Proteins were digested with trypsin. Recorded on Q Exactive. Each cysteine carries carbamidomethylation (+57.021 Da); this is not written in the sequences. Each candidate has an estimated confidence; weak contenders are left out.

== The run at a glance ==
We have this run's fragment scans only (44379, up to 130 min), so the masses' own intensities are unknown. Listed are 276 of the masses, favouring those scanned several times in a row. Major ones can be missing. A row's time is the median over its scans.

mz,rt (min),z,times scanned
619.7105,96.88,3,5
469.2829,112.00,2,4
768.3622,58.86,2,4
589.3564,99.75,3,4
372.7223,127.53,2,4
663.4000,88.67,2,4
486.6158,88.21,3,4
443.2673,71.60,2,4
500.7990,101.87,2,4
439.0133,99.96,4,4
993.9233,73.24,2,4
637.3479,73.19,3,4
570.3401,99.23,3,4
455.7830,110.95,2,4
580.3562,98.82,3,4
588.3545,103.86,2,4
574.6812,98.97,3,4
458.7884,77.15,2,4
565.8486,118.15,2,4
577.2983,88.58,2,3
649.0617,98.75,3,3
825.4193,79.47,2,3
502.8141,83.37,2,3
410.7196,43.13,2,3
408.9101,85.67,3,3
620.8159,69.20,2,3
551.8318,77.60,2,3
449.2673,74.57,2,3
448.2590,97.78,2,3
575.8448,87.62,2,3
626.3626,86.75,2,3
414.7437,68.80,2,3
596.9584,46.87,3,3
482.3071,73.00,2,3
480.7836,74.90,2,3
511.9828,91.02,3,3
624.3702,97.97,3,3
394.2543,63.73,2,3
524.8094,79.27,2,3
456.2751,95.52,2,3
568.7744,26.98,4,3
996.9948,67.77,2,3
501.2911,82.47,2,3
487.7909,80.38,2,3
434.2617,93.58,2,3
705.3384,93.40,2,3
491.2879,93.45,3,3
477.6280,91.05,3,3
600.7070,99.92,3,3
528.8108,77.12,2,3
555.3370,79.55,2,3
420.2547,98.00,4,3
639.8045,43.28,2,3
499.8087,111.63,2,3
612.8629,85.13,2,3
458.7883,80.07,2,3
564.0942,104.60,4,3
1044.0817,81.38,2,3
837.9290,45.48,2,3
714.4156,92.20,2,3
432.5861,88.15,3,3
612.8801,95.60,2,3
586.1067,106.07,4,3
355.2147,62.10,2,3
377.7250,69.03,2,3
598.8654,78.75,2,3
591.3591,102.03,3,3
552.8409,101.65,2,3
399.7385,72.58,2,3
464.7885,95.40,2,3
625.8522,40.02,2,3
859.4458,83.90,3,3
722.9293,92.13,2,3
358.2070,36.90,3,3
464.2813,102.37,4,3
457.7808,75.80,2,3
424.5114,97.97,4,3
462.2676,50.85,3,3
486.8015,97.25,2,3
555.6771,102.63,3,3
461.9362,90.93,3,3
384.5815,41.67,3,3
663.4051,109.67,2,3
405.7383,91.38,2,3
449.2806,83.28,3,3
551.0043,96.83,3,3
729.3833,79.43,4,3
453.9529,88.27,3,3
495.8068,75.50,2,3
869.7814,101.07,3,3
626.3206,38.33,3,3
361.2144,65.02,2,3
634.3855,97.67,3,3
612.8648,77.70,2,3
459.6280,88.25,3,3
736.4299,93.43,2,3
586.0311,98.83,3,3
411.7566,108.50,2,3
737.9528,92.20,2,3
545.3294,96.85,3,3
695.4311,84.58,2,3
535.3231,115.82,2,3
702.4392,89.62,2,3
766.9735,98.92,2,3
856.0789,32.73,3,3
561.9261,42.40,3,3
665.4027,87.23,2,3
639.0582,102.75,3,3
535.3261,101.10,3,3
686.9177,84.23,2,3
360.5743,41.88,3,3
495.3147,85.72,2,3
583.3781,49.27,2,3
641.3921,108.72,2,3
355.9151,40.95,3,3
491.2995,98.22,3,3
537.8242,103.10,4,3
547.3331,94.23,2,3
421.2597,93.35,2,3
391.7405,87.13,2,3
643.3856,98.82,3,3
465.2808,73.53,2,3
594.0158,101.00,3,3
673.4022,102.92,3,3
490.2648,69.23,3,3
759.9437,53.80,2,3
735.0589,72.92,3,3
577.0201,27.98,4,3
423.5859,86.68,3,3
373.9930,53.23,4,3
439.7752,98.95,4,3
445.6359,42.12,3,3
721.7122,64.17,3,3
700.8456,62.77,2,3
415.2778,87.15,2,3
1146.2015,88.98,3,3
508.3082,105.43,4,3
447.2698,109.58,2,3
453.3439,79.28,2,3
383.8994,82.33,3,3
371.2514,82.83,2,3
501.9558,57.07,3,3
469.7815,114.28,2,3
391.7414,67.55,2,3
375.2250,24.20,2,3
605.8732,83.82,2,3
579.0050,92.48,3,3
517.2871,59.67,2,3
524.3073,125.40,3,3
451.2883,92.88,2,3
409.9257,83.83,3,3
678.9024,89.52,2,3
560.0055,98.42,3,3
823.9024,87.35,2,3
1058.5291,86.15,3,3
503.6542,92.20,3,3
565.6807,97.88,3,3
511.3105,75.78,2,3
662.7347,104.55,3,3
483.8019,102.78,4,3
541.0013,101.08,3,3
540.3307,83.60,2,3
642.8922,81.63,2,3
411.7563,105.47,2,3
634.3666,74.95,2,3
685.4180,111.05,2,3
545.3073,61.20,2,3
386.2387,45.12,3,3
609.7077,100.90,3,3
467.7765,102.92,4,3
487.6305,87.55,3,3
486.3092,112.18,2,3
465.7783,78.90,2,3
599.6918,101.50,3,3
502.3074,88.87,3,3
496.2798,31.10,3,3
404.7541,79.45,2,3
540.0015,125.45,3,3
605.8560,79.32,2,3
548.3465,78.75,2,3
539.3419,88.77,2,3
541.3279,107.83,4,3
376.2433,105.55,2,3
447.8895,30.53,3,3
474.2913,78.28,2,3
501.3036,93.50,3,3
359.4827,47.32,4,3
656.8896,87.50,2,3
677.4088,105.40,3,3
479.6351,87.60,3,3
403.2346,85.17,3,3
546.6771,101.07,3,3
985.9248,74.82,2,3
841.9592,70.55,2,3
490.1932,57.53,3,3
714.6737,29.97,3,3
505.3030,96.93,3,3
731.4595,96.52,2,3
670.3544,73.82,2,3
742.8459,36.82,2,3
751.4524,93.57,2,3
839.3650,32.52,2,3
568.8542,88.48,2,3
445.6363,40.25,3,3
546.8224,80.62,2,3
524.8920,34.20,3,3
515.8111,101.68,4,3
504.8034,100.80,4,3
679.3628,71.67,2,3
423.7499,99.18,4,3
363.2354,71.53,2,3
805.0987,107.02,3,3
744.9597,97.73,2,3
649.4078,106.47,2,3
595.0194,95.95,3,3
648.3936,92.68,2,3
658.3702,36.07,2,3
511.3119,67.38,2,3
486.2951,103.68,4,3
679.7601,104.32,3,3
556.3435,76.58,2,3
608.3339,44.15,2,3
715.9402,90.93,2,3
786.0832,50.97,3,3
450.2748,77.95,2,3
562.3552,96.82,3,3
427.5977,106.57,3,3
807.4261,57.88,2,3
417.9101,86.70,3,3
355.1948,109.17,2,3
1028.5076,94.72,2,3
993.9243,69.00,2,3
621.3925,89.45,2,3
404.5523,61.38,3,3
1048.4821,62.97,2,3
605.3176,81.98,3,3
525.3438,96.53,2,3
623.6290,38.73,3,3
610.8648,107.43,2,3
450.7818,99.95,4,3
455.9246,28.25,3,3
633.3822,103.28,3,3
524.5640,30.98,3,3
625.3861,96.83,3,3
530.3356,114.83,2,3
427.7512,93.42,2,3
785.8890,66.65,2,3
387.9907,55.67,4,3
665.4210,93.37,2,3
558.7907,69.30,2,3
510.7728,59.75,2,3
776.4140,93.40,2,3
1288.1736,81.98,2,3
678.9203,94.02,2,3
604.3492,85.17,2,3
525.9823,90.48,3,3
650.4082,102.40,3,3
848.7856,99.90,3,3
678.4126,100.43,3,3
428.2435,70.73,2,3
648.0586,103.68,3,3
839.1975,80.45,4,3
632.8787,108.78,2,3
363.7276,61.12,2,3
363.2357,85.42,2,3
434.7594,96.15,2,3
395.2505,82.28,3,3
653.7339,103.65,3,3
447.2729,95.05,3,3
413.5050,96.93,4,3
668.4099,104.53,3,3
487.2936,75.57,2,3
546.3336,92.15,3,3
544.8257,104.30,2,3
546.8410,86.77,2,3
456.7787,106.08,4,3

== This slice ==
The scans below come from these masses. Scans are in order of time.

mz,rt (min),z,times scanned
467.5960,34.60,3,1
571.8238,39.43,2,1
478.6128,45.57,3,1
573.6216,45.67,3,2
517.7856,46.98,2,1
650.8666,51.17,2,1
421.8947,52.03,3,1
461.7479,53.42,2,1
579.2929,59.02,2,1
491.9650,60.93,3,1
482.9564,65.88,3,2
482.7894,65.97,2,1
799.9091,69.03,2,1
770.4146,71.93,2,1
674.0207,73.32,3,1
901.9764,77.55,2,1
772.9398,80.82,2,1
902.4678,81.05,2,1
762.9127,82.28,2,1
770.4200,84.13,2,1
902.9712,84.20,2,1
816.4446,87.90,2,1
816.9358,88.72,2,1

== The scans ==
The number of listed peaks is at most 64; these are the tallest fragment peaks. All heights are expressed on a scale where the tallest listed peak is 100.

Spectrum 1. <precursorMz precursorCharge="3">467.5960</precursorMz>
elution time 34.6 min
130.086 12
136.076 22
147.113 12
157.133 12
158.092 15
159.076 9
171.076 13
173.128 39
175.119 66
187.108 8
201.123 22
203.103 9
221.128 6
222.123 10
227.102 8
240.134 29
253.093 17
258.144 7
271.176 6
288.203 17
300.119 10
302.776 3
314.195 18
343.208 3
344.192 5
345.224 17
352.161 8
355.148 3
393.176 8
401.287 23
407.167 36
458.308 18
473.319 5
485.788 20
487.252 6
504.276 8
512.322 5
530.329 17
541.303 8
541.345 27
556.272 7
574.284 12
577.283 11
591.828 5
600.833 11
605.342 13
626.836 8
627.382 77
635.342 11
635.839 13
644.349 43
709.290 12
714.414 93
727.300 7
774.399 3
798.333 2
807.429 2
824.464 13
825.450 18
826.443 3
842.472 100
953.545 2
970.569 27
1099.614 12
Putative peptide: ISTEKQSPELIR (almost certain, 99%)
Marked peaks:
  175.12 y1
  288.20 y2
  401.29 y3
  530.33 y4
  627.38 y5
  314.20 y5++
  714.41 y6
  842.47 y7
  970.57 y8
  485.79 y8++
  1099.61 y9
  600.83 y10++
  644.35 y11++
  201.12 b2
  774.40 b7
  158.09 y1-NH3
  271.18 y2-NH3
  512.32 y4-H2O
  824.46 y7-H2O
  825.45 y7-NH3
  953.55 y8-NH3
  591.83 y10-H2O++
  635.34 y11-H2O++
  635.84 y11-NH3++
  541.30 b5-H2O
  173.13 a2
  227.10 internal-PE
  240.13 internal-EK-H2O
  258.14 internal-EK
  344.19 internal-KQS
  487.25 internal-TEKQ

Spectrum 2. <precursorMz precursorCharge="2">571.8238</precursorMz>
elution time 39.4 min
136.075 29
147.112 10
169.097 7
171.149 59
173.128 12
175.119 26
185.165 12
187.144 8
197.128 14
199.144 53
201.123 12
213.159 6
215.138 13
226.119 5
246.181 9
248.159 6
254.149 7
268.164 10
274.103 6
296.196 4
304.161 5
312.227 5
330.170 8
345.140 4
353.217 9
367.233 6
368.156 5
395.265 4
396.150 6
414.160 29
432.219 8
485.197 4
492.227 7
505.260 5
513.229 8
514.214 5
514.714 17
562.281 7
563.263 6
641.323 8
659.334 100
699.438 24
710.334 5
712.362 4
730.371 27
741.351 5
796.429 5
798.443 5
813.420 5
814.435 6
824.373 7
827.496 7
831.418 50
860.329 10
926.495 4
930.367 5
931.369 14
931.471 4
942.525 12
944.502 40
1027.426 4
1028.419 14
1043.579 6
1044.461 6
Putative peptide: VVITAPGGSDVK (almost certain, 99%)
Marked peaks:
  147.11 y1
  246.18 y2
  505.26 y5
  562.28 y6
  659.33 y7
  330.17 y7++
  730.37 y8
  831.42 y9
  944.50 y10
  1043.58 y11
  199.14 b2
  312.23 b3
  641.32 y7-H2O
  712.36 y8-H2O
  926.50 y10-H2O
  395.27 b4-H2O
  171.15 a2
  169.10 internal-AP
  185.17 internal-VI-CO
  187.14 internal-IT-CO
  197.13 internal-IT-H2O
  213.16 internal-VI
  215.14 internal-IT
  226.12 internal-APG
  414.16 internal-PGGSD
  513.23 internal-PGGSDV

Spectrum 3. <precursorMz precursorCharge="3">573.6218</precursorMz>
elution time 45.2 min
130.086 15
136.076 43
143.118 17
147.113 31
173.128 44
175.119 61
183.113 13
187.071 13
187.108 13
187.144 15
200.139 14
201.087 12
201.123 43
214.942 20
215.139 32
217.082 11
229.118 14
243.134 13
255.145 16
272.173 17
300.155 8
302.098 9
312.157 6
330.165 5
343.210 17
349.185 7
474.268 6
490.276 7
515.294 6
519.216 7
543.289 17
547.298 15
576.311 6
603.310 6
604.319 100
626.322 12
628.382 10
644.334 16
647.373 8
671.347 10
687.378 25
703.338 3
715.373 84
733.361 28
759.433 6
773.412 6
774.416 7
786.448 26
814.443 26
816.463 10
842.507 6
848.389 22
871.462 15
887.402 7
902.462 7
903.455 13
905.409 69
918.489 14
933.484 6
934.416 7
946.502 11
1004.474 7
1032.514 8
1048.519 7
Putative peptide: SRGLETAVGDEGGFAPR (almost certain, 99%)
Marked peaks:
  175.12 y1
  272.17 y2
  343.21 y3
  490.28 y4
  547.30 y5
  604.32 y6
  733.36 y7
  848.39 y8
  905.41 y9
  1004.47 y10
  543.29 b5
  644.33 b6
  715.37 b7
  814.44 b8
  871.46 b9
  255.15 y2-NH3
  887.40 y9-H2O
  626.32 b6-H2O
  349.19 b7-H2O++
  515.29 a5
  687.38 a7
  786.45 a8
  187.07 internal-EG
  215.14 internal-LE-CO
  243.13 internal-LE
  300.16 internal-GLE
  302.10 internal-GDE

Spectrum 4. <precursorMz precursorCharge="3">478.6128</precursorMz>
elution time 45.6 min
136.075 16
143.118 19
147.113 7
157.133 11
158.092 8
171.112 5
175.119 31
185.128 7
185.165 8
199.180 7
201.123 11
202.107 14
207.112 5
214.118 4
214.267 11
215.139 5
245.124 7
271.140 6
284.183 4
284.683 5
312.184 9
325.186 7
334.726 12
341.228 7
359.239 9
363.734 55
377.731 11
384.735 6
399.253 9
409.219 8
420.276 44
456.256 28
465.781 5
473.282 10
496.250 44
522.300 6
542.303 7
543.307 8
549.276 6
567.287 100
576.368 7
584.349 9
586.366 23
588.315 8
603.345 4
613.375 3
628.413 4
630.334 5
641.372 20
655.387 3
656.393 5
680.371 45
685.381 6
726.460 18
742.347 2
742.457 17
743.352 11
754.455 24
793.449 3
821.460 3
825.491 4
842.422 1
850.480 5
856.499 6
Putative peptide: LARN(deam)KGIIASFSR (almost certain, 98%)
Marked peaks:
  175.12 y1
  409.22 y3
  496.25 y4
  567.29 y5
  680.37 y6
  793.45 y7
  850.48 y8
  185.13 b2
  341.23 b3
  456.26 b4
  584.35 b5
  641.37 b6
  754.46 b7
  377.73 b7++
  158.09 y1-NH3
  245.12 y2-NH3
  549.28 y5-H2O
  312.18 b6-H2O++
  157.13 a2
  613.38 a6
  726.46 a7
  143.12 internal-GI-CO
  171.11 internal-GI

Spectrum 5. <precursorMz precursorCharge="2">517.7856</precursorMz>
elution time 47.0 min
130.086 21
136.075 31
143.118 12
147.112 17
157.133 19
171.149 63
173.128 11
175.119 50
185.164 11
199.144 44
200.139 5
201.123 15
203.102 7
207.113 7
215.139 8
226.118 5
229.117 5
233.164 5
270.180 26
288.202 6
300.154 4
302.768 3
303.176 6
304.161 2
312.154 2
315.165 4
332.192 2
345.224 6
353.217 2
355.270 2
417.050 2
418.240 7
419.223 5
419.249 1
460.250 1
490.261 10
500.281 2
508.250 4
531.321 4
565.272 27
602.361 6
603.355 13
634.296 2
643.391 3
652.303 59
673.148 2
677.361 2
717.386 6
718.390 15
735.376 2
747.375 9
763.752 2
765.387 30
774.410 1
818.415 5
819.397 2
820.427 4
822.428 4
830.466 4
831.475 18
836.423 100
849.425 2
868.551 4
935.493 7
Putative peptide: VVALSGGFER (almost certain, 99%)
Marked peaks:
  175.12 y1
  304.16 y2
  508.25 y4
  565.27 y5
  652.30 y6
  765.39 y7
  836.42 y8
  935.49 y9
  199.14 b2
  270.18 b3
  634.30 y6-H2O
  747.38 y7-H2O
  818.42 y8-H2O
  819.40 y8-NH3
  171.15 a2
  173.13 internal-LS-CO
  201.12 internal-LS
  315.17 internal-LSGG

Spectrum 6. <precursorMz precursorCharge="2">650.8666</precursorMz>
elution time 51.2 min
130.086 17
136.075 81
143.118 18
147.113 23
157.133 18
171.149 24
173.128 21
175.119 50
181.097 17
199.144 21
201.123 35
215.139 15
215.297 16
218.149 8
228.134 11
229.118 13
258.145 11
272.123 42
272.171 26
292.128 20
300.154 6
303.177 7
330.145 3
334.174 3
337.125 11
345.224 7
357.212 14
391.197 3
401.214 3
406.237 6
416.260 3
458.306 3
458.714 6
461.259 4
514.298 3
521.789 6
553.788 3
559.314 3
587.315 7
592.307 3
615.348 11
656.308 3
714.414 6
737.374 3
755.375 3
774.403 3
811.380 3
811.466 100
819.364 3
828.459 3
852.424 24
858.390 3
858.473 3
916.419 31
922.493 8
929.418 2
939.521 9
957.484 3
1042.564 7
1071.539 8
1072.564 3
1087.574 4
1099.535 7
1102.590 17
Putative peptide: VVYQPVTIEPR (almost certain, 99%)
Marked peaks:
  175.12 y1
  272.17 y2
  401.21 y3
  514.30 y4
  615.35 y5
  714.41 y6
  811.47 y7
  406.24 y7++
  939.52 y8
  1102.59 y9
  199.14 b2
  587.32 b5
  922.49 y8-NH3
  461.26 y8-H2O++
  171.15 a2
  173.13 internal-VT-CO
  201.12 internal-VT
  215.14 internal-TI
  292.13 internal-YQ
  391.20 internal-VYQ
  136.08 immonium Y

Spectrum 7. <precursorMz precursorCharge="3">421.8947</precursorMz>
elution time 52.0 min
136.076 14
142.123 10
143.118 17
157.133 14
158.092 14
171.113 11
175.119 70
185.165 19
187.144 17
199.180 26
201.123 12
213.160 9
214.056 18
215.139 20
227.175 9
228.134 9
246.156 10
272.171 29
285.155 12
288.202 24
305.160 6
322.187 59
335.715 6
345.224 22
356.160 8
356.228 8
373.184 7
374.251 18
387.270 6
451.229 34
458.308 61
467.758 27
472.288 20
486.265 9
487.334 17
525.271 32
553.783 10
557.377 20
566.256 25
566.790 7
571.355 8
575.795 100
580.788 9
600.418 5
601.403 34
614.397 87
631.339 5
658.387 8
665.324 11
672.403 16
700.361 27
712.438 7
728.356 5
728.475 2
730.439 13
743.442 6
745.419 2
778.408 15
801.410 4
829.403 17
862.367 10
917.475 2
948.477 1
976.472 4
Putative peptide: LTDRLVDEFR (almost certain, 99%)
Marked peaks:
  175.12 y1
  322.19 y2
  451.23 y3
  566.26 y4
  665.32 y5
  778.41 y6
  467.76 y7++
  525.27 y8++
  575.80 y9++
  215.14 b2
  486.27 b4
  158.09 y1-NH3
  305.16 y2-NH3
  917.48 y7-NH3
  566.79 y9-H2O++
  187.14 a2
  373.18 internal-TDR

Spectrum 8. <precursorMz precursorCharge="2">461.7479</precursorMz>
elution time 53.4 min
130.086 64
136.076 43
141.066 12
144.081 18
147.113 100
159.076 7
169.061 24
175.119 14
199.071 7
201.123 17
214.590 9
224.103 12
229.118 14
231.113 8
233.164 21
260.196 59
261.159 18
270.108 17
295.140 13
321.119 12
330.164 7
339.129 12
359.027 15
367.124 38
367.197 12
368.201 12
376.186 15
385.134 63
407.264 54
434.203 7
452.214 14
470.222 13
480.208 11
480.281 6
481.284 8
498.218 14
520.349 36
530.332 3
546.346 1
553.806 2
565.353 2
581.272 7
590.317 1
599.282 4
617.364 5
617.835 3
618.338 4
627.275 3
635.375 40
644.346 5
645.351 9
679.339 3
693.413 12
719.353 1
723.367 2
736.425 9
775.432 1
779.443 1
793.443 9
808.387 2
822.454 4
Putative peptide: EGTDLFLK (almost certain, 99%)
Marked peaks:
  147.11 y1
  260.20 y2
  407.26 y3
  520.35 y4
  635.38 y5
  736.43 y6
  793.44 y7
  130.09 y1-NH3
  617.36 y5-H2O
  775.43 y7-H2O
  169.06 b2-H2O
  270.11 b3-H2O
  385.13 b4-H2O
  498.22 b5-H2O
  159.08 a2
  201.12 internal-DL-CO
  229.12 internal-DL
  233.16 internal-LF-CO
  261.16 internal-LF
  330.16 internal-TDL
  376.19 internal-DLF

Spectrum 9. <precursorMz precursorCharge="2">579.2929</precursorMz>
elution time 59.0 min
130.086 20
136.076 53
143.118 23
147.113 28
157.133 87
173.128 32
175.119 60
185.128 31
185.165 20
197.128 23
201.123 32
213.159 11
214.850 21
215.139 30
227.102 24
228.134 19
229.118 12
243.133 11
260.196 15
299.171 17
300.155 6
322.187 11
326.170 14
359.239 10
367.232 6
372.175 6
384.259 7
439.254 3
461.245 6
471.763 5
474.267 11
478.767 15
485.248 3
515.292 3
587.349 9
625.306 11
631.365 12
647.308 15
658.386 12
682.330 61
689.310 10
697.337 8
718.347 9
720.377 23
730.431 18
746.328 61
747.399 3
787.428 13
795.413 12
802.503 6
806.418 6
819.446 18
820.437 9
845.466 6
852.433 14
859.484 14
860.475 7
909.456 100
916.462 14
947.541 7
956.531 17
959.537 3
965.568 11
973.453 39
Putative peptide: ALGGLGGM(ox)YFR (highly likely, 90%)
Marked peaks:
  175.12 y1
  322.19 y2
  485.25 y3
  689.31 y5
  746.33 y6
  973.45 y9
  185.13 b2
  299.17 b4
  625.31 y5-CH4SO
  682.33 y6-CH4SO
  795.41 y7-CH4SO
  852.43 y8-CH4SO
  909.46 y9-CH4SO
  157.13 a2
  228.13 internal-LGG
  136.08 immonium Y

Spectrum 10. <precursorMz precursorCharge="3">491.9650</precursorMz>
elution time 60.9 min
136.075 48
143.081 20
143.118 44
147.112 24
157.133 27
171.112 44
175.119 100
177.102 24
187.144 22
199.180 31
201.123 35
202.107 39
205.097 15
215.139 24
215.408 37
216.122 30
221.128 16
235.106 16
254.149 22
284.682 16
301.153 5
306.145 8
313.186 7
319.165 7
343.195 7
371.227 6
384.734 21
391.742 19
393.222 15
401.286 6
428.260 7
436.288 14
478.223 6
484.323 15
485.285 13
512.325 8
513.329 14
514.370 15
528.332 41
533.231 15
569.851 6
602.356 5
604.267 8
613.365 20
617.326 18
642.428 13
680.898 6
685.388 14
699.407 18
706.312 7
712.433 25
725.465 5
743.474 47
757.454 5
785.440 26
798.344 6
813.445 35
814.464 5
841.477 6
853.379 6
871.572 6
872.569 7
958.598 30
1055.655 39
Putative peptide: LGFTPSKTQLILR (almost certain, 99%)
Marked peaks:
  175.12 y1
  401.29 y3
  514.37 y4
  642.43 y5
  743.47 y6
  871.57 y7
  436.29 y7++
  958.60 y8
  1055.66 y9
  528.33 y9++
  680.90 y12++
  171.11 b2
  725.47 y6-H2O
  569.85 y10-H2O++
  143.12 a2
  306.15 internal-GFT
  313.19 internal-PSK
  343.20 internal-TQL
  872.57 y7 isotope

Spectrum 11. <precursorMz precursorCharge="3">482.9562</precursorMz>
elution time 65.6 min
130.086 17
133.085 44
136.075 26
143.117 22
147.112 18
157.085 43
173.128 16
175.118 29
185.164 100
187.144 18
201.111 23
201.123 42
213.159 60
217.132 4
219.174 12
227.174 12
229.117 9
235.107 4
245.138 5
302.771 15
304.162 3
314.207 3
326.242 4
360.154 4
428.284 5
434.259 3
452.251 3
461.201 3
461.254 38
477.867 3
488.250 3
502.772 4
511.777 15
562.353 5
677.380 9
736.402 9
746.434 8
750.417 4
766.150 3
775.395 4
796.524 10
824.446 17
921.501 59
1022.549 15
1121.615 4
Putative peptide: VLLVTPFDKSSLK (almost certain, 99%)
Marked peaks:
  147.11 y1
  434.26 y4
  562.35 y5
  677.38 y6
  824.45 y7
  921.50 y8
  461.25 y8++
  1022.55 y9
  511.78 y9++
  1121.62 y10
  213.16 b2
  326.24 b3
  130.09 y1-NH3
  452.25 y8-H2O++
  502.77 y9-H2O++
  185.16 a2
  173.13 internal-VT-CO
  201.12 internal-VT
  227.17 internal-LL
  314.21 internal-LVT
  360.15 internal-PFD
  461.20 internal-TPFD
  488.25 internal-PFDK

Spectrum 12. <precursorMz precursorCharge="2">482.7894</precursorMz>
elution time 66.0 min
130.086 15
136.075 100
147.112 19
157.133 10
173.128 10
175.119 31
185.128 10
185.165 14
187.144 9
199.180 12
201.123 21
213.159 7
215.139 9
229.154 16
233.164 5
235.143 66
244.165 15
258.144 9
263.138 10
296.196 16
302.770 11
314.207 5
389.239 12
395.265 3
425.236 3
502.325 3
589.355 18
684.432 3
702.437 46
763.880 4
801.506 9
Putative peptide: YVLSILEK (almost certain, 98%)
Marked peaks:
  147.11 y1
  389.24 y3
  502.33 y4
  589.36 y5
  702.44 y6
  801.51 y7
  263.14 b2
  130.09 y1-NH3
  258.14 y2-H2O
  684.43 y6-H2O
  235.14 a2
  173.13 internal-LS-CO
  185.17 internal-VL-CO
  201.12 internal-LS
  213.16 internal-VL
  296.20 internal-LSI-H2O
  314.21 internal-LSI
  136.08 immonium Y

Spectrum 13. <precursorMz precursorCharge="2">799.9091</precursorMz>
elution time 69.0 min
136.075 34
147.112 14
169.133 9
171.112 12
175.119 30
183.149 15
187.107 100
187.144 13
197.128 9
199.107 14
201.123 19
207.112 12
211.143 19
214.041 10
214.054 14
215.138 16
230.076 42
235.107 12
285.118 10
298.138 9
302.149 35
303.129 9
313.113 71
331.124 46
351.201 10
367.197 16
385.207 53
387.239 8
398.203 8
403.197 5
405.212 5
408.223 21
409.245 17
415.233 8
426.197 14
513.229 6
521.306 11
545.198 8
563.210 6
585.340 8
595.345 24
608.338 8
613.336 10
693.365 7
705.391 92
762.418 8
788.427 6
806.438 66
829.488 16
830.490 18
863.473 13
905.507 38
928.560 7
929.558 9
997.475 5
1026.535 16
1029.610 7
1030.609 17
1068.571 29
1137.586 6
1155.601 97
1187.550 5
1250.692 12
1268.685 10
Putative peptide: DNTISYVTPSLGGFK (almost certain, 99%)
Marked peaks:
  147.11 y1
  351.20 y3
  408.22 y4
  521.31 y5
  608.34 y6
  705.39 y7
  806.44 y8
  905.51 y9
  1068.57 y10
  1155.60 y11
  1268.69 y12
  230.08 b2
  331.12 b3
  788.43 y8-H2O
  1137.59 y11-H2O
  313.11 b3-H2O
  426.20 b4-H2O
  513.23 b5-H2O
  303.13 a3
  171.11 internal-LG
  187.14 internal-TI-CO
  197.13 internal-TI-H2O
  199.11 internal-TP
  201.12 internal-IS
  215.14 internal-TI
  385.21 internal-VTPS
  136.08 immonium Y

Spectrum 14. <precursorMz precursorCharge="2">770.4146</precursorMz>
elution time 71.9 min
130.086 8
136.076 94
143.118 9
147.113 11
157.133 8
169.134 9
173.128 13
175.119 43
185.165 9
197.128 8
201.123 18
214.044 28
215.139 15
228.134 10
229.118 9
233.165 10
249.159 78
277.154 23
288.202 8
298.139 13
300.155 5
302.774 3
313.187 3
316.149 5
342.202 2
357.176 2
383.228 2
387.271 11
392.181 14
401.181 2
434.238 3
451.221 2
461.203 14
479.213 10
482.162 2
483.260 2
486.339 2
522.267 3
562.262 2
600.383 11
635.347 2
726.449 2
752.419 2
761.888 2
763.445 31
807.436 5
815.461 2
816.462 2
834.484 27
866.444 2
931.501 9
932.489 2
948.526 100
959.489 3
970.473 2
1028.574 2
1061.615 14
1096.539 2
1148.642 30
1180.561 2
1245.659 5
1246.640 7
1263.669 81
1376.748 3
Putative peptide: YIDSINAYNVLVR (almost certain, 98%)
Marked peaks:
  175.12 y1
  387.27 y3
  486.34 y4
  600.38 y5
  763.45 y6
  834.48 y7
  948.53 y8
  1061.62 y9
  1148.64 y10
  1263.67 y11
  1376.75 y12
  277.15 b2
  392.18 b3
  479.21 b4
  931.50 y8-NH3
  1245.66 y11-H2O
  1246.64 y11-NH3
  461.20 b4-H2O
  249.16 a2
  451.22 a4
  173.13 internal-SI-CO
  201.12 internal-SI
  228.13 internal-IN
  229.12 internal-ID
  298.14 internal-IDS-H2O
  316.15 internal-IDS
  136.08 immonium Y

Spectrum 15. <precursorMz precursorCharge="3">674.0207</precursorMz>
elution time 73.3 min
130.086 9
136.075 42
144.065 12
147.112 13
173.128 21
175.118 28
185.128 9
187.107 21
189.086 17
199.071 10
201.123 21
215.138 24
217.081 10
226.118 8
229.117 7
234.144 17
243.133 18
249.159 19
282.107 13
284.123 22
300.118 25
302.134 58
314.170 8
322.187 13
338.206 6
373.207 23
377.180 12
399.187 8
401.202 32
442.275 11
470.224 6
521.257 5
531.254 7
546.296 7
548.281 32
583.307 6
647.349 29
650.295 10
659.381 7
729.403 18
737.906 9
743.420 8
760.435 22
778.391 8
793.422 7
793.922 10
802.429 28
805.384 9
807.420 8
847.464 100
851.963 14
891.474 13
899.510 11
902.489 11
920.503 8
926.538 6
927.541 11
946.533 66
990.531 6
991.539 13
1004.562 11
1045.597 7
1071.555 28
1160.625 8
Putative peptide: DTTVEEVNKILKEASESK (almost certain, 99%)
Marked peaks:
  147.11 y1
  234.14 y2
  521.26 y5
  650.30 y6
  778.39 y7
  891.47 y8
  1004.56 y9
  737.91 y13++
  802.43 y14++
  851.96 y15++
  902.49 y16++
  217.08 b2
  130.09 y1-NH3
  793.42 y14-H2O++
  793.92 y14-NH3++
  199.07 b2-H2O
  300.12 b3-H2O
  399.19 b4-H2O
  189.09 a2

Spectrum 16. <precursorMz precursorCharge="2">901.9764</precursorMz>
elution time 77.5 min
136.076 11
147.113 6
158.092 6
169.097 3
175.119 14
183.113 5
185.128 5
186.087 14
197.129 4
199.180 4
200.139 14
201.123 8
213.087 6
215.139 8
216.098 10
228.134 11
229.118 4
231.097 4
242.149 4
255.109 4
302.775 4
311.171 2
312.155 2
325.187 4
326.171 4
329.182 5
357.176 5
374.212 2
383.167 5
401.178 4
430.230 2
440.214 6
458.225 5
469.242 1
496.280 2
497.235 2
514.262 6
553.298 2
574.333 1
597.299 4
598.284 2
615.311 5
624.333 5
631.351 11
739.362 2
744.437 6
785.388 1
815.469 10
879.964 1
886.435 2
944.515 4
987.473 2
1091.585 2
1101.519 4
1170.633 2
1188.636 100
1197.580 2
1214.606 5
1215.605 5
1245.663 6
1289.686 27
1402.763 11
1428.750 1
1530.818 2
Putative peptide: NASQLTPFEALGSIQAR (almost certain, 99%)
Marked peaks:
  175.12 y1
  374.21 y3
  574.33 y5
  631.35 y6
  744.44 y7
  815.47 y8
  944.52 y9
  1091.59 y10
  1188.64 y11
  1289.69 y12
  1402.76 y13
  1530.82 y14
  186.09 b2
  401.18 b4
  514.26 b5
  615.31 b6
  1170.63 y11-H2O
  255.11 b3-H2O
  383.17 b4-H2O
  497.24 b5-NH3
  597.30 b6-H2O
  598.28 b6-NH3
  158.09 a2
  183.11 internal-SI-H2O
  185.13 internal-AL
  197.13 internal-LT-H2O
  201.12 internal-SI
  215.14 internal-LT
  216.10 internal-SQ
  242.15 internal-QL
  311.17 internal-SQL-H2O
  329.18 internal-SQL
  430.23 internal-SQLT

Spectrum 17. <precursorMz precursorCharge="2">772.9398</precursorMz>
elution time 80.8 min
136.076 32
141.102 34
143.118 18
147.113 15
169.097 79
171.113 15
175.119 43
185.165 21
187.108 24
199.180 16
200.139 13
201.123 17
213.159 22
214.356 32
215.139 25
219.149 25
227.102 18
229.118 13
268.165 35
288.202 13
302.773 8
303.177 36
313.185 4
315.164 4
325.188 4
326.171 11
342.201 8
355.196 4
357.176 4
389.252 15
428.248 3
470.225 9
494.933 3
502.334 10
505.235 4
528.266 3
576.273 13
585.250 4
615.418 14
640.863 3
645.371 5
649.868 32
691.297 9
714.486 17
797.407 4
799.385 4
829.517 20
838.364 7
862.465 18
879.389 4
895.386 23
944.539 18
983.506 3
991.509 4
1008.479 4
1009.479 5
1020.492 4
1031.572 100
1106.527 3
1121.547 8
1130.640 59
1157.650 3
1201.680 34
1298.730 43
Putative peptide: FVPAVSDDVLITIR (almost certain, 99%)
Marked peaks:
  175.12 y1
  288.20 y2
  389.25 y3
  502.33 y4
  615.42 y5
  714.49 y6
  829.52 y7
  944.54 y8
  1031.57 y9
  1130.64 y10
  1201.68 y11
  1298.73 y12
  649.87 y12++
  640.86 y12-H2O++
  219.15 a2
  141.10 internal-PA-CO
  143.12 internal-AV-CO
  169.10 internal-PA
  171.11 internal-AV
  185.17 internal-VL-CO
  187.11 internal-VS
  213.16 internal-VL
  215.14 internal-IT
  268.17 internal-VPA
  355.20 internal-PAVS
  470.23 internal-PAVSD
  585.25 internal-PAVSDD

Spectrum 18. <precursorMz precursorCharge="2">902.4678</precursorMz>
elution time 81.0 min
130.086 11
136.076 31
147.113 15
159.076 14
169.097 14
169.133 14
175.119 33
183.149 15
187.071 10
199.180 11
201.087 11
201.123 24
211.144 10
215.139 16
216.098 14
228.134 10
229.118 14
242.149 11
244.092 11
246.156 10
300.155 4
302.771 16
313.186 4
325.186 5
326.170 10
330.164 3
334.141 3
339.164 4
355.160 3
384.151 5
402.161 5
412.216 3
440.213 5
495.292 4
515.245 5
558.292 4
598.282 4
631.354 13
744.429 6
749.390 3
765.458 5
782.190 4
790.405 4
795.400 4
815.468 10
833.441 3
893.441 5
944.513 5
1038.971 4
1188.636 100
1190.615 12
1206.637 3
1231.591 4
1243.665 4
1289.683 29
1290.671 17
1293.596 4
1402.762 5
Against scan 16, this peptide measures about 0.98 Da heavier. The peaks in common include scan 16's y1, y6, y7, y8, y9, y11, y12 and y13. Moved by the same mass: scan 16's b2 to 187.07, b4 to 402.16, b5 to 515.25.
Putative peptide: N(deam)ASQLTPFEALGSIQAR (highly likely, 95%)
Marked peaks:
  175.12 y1
  246.16 y2
  631.35 y6
  744.43 y7
  815.47 y8
  944.51 y9
  1188.64 y11
  1289.68 y12
  1402.76 y13
  187.07 b2
  402.16 b4
  515.25 b5
  384.15 b4-H2O
  598.28 b6-H2O
  159.08 a2
  201.09 internal-EA
  201.12 internal-SI
  215.14 internal-LT
  216.10 internal-SQ
  242.15 internal-QL
  313.19 internal-IQA
  558.29 internal-PFEAL

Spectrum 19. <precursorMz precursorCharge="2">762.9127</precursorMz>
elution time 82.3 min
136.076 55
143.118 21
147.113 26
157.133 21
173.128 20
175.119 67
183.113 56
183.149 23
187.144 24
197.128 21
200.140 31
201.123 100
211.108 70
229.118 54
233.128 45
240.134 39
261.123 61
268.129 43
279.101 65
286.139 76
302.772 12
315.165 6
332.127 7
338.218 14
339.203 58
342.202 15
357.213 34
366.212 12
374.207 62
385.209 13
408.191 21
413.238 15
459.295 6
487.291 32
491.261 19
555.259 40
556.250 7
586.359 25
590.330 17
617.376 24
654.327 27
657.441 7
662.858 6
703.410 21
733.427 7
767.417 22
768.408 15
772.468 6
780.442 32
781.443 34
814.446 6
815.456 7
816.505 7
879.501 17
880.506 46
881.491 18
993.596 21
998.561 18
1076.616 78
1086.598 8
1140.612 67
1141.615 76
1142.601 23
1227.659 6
Putative peptide: Q(deam)VGVPYIIVFM(ox)NK (almost certain, 99%)
Marked peaks:
  147.11 y1
  408.19 y3
  555.26 y4
  654.33 y5
  767.42 y6
  1140.61 y9
  229.12 b2
  286.14 b3
  385.21 b4
  491.26 y4-CH4SO
  590.33 y5-CH4SO
  703.41 y6-CH4SO
  1076.62 y9-CH4SO
  211.11 b2-H2O
  268.13 b3-H2O
  201.12 a2
  357.21 a4
  374.21 internal-PYI
  487.29 internal-PYII
  586.36 internal-PYIIV
  733.43 internal-PYIIVF
  136.08 immonium Y
  1141.62 y9 isotope

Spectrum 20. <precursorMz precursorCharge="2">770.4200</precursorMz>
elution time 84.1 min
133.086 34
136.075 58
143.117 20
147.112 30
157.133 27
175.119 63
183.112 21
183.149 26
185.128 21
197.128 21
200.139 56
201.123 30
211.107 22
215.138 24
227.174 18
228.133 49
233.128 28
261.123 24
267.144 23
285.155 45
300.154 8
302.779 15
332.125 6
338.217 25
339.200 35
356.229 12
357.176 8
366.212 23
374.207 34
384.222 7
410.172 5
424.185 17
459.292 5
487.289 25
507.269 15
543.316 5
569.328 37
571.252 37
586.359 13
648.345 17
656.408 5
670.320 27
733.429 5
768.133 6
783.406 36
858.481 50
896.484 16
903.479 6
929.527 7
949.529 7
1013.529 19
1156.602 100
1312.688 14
Putative peptide: QVGVPYIIVFM(diox)NK (highly likely, 90%)
Marked peaks:
  147.11 y1
  424.19 y3
  571.25 y4
  670.32 y5
  783.41 y6
  896.48 y7
  1156.60 y9
  1312.69 y11
  228.13 b2
  285.16 b3
  384.22 b4
  211.11 b2-NH3
  267.14 b3-H2O
  366.21 b4-H2O
  200.14 a2
  356.23 a4
  197.13 internal-VP
  227.17 internal-II
  233.13 internal-PY-CO
  261.12 internal-PY
  374.21 internal-PYI
  410.17 internal-VFM(diox)
  487.29 internal-PYII
  586.36 internal-PYIIV
  733.43 internal-PYIIVF
  136.08 immonium Y

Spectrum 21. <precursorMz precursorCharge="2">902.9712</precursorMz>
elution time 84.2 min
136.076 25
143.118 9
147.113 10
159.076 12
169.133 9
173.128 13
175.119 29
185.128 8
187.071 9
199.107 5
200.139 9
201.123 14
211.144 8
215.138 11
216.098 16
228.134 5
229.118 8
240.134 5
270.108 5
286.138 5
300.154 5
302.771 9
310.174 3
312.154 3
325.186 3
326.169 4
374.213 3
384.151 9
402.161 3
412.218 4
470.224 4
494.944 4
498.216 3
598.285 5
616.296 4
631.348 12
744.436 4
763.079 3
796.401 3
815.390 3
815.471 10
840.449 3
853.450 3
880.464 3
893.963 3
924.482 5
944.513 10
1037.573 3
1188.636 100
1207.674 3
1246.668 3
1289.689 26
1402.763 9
Putative peptide: N(deam)ASQLTPFEALGSIQAR as its M+1 isotope (highly likely, 90%)
Marked peaks:
  175.12 y1
  374.21 y3
  631.35 y6
  744.44 y7
  815.47 y8
  944.51 y9
  1188.64 y11
  1289.69 y12
  1402.76 y13
  187.07 b2
  402.16 b4
  616.30 b6
  384.15 b4-H2O
  498.22 b5-NH3
  598.29 b6-H2O
  159.08 a2
  173.13 internal-SI-CO
  185.13 internal-AL
  199.11 internal-TP
  201.12 internal-SI
  215.14 internal-LT
  216.10 internal-SQ

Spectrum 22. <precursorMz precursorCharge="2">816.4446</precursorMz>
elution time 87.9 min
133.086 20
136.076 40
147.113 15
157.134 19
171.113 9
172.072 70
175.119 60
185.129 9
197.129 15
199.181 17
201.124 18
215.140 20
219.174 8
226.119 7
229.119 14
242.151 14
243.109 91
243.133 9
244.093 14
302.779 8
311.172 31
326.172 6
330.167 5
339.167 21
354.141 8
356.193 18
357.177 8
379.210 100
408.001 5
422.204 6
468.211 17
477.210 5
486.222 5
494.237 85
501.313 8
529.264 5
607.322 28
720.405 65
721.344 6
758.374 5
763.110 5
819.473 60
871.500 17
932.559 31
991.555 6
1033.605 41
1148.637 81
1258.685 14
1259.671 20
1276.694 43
Putative peptide: GNALQDTLVLIDGFR (almost certain, 99%)
Marked peaks:
  175.12 y1
  379.21 y3
  494.24 y4
  607.32 y5
  720.41 y6
  819.47 y7
  932.56 y8
  1033.61 y9
  1148.64 y10
  1276.69 y11
  172.07 b2
  243.11 b3
  356.19 b4
  477.21 y4-NH3
  1258.69 y11-H2O
  1259.67 y11-NH3
  339.17 b4-NH3
  157.13 internal-AL-CO
  185.13 internal-AL
  197.13 internal-TL-H2O
  201.12 internal-ID-CO
  215.14 internal-TL
  229.12 internal-ID
  242.15 internal-LQ
  244.09 internal-QD
  330.17 internal-DTL
  357.18 internal-LQD

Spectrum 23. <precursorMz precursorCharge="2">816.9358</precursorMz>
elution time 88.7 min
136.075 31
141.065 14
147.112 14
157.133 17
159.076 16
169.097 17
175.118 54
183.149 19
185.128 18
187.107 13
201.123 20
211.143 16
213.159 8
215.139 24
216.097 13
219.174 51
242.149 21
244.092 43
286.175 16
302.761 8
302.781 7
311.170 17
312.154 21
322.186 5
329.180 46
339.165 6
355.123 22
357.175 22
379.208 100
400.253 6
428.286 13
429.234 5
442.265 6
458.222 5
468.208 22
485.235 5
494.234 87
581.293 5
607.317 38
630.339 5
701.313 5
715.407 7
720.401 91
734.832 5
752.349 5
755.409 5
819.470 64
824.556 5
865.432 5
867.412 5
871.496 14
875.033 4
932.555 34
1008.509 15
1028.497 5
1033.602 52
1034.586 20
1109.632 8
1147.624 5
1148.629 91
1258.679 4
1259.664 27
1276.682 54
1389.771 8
Relative to scan 22, the neutral mass is about 0.98 Da heavier. Shared peaks include scan 22's y4, y5, y6, y7, y8, y9, y10 and y11. Moved by the same mass: scan 22's b3 to 244.09, b4 to 357.18.
Putative peptide: GN(deam)ALQDTLVLIDGFR (almost certain, 98%)
Marked peaks:
  175.12 y1
  322.19 y2
  379.21 y3
  494.23 y4
  607.32 y5
  720.40 y6
  819.47 y7
  932.56 y8
  1033.60 y9
  1148.63 y10
  1276.68 y11
  1389.77 y12
  244.09 b3
  357.18 b4
  485.24 b5
  701.31 b7
  1258.68 y11-H2O
  1259.66 y11-NH3
  630.34 y11-NH3++
  339.17 b4-H2O
  468.21 b5-NH3
  216.10 a3
  329.18 a4
  157.13 internal-AL-CO
  185.13 internal-AL
  213.16 internal-LV
  215.14 internal-TL
  242.15 internal-LQ
  429.23 internal-DTLV
  458.22 internal-LQDT

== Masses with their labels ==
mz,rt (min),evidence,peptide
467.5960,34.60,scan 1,ISTEKQSPELIR
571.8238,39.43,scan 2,VVITAPGGSDVK
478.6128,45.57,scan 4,LARN(deam)KGIIASFSR
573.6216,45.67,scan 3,SRGLETAVGDEGGFAPR
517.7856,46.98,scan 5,VVALSGGFER
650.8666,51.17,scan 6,VVYQPVTIEPR
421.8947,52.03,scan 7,LTDRLVDEFR
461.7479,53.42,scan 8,EGTDLFLK
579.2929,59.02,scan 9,ALGGLGGM(ox)YFR
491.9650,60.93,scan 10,LGFTPSKTQLILR
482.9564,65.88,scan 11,VLLVTPFDKSSLK
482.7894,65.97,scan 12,YVLSILEK
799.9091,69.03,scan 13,DNTISYVTPSLGGFK
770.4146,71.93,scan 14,YIDSINAYNVLVR
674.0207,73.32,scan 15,DTTVEEVNKILKEASESK
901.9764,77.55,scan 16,NASQLTPFEALGSIQAR
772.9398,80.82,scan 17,FVPAVSDDVLITIR
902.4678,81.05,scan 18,N(deam)ASQLTPFEALGSIQAR
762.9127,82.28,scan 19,Q(deam)VGVPYIIVFM(ox)NK
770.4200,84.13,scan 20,QVGVPYIIVFM(diox)NK
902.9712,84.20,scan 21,N(deam)ASQLTPFEALGSIQAR as its M+1 isotope
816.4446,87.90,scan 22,GNALQDTLVLIDGFR
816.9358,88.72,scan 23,GN(deam)ALQDTLVLIDGFR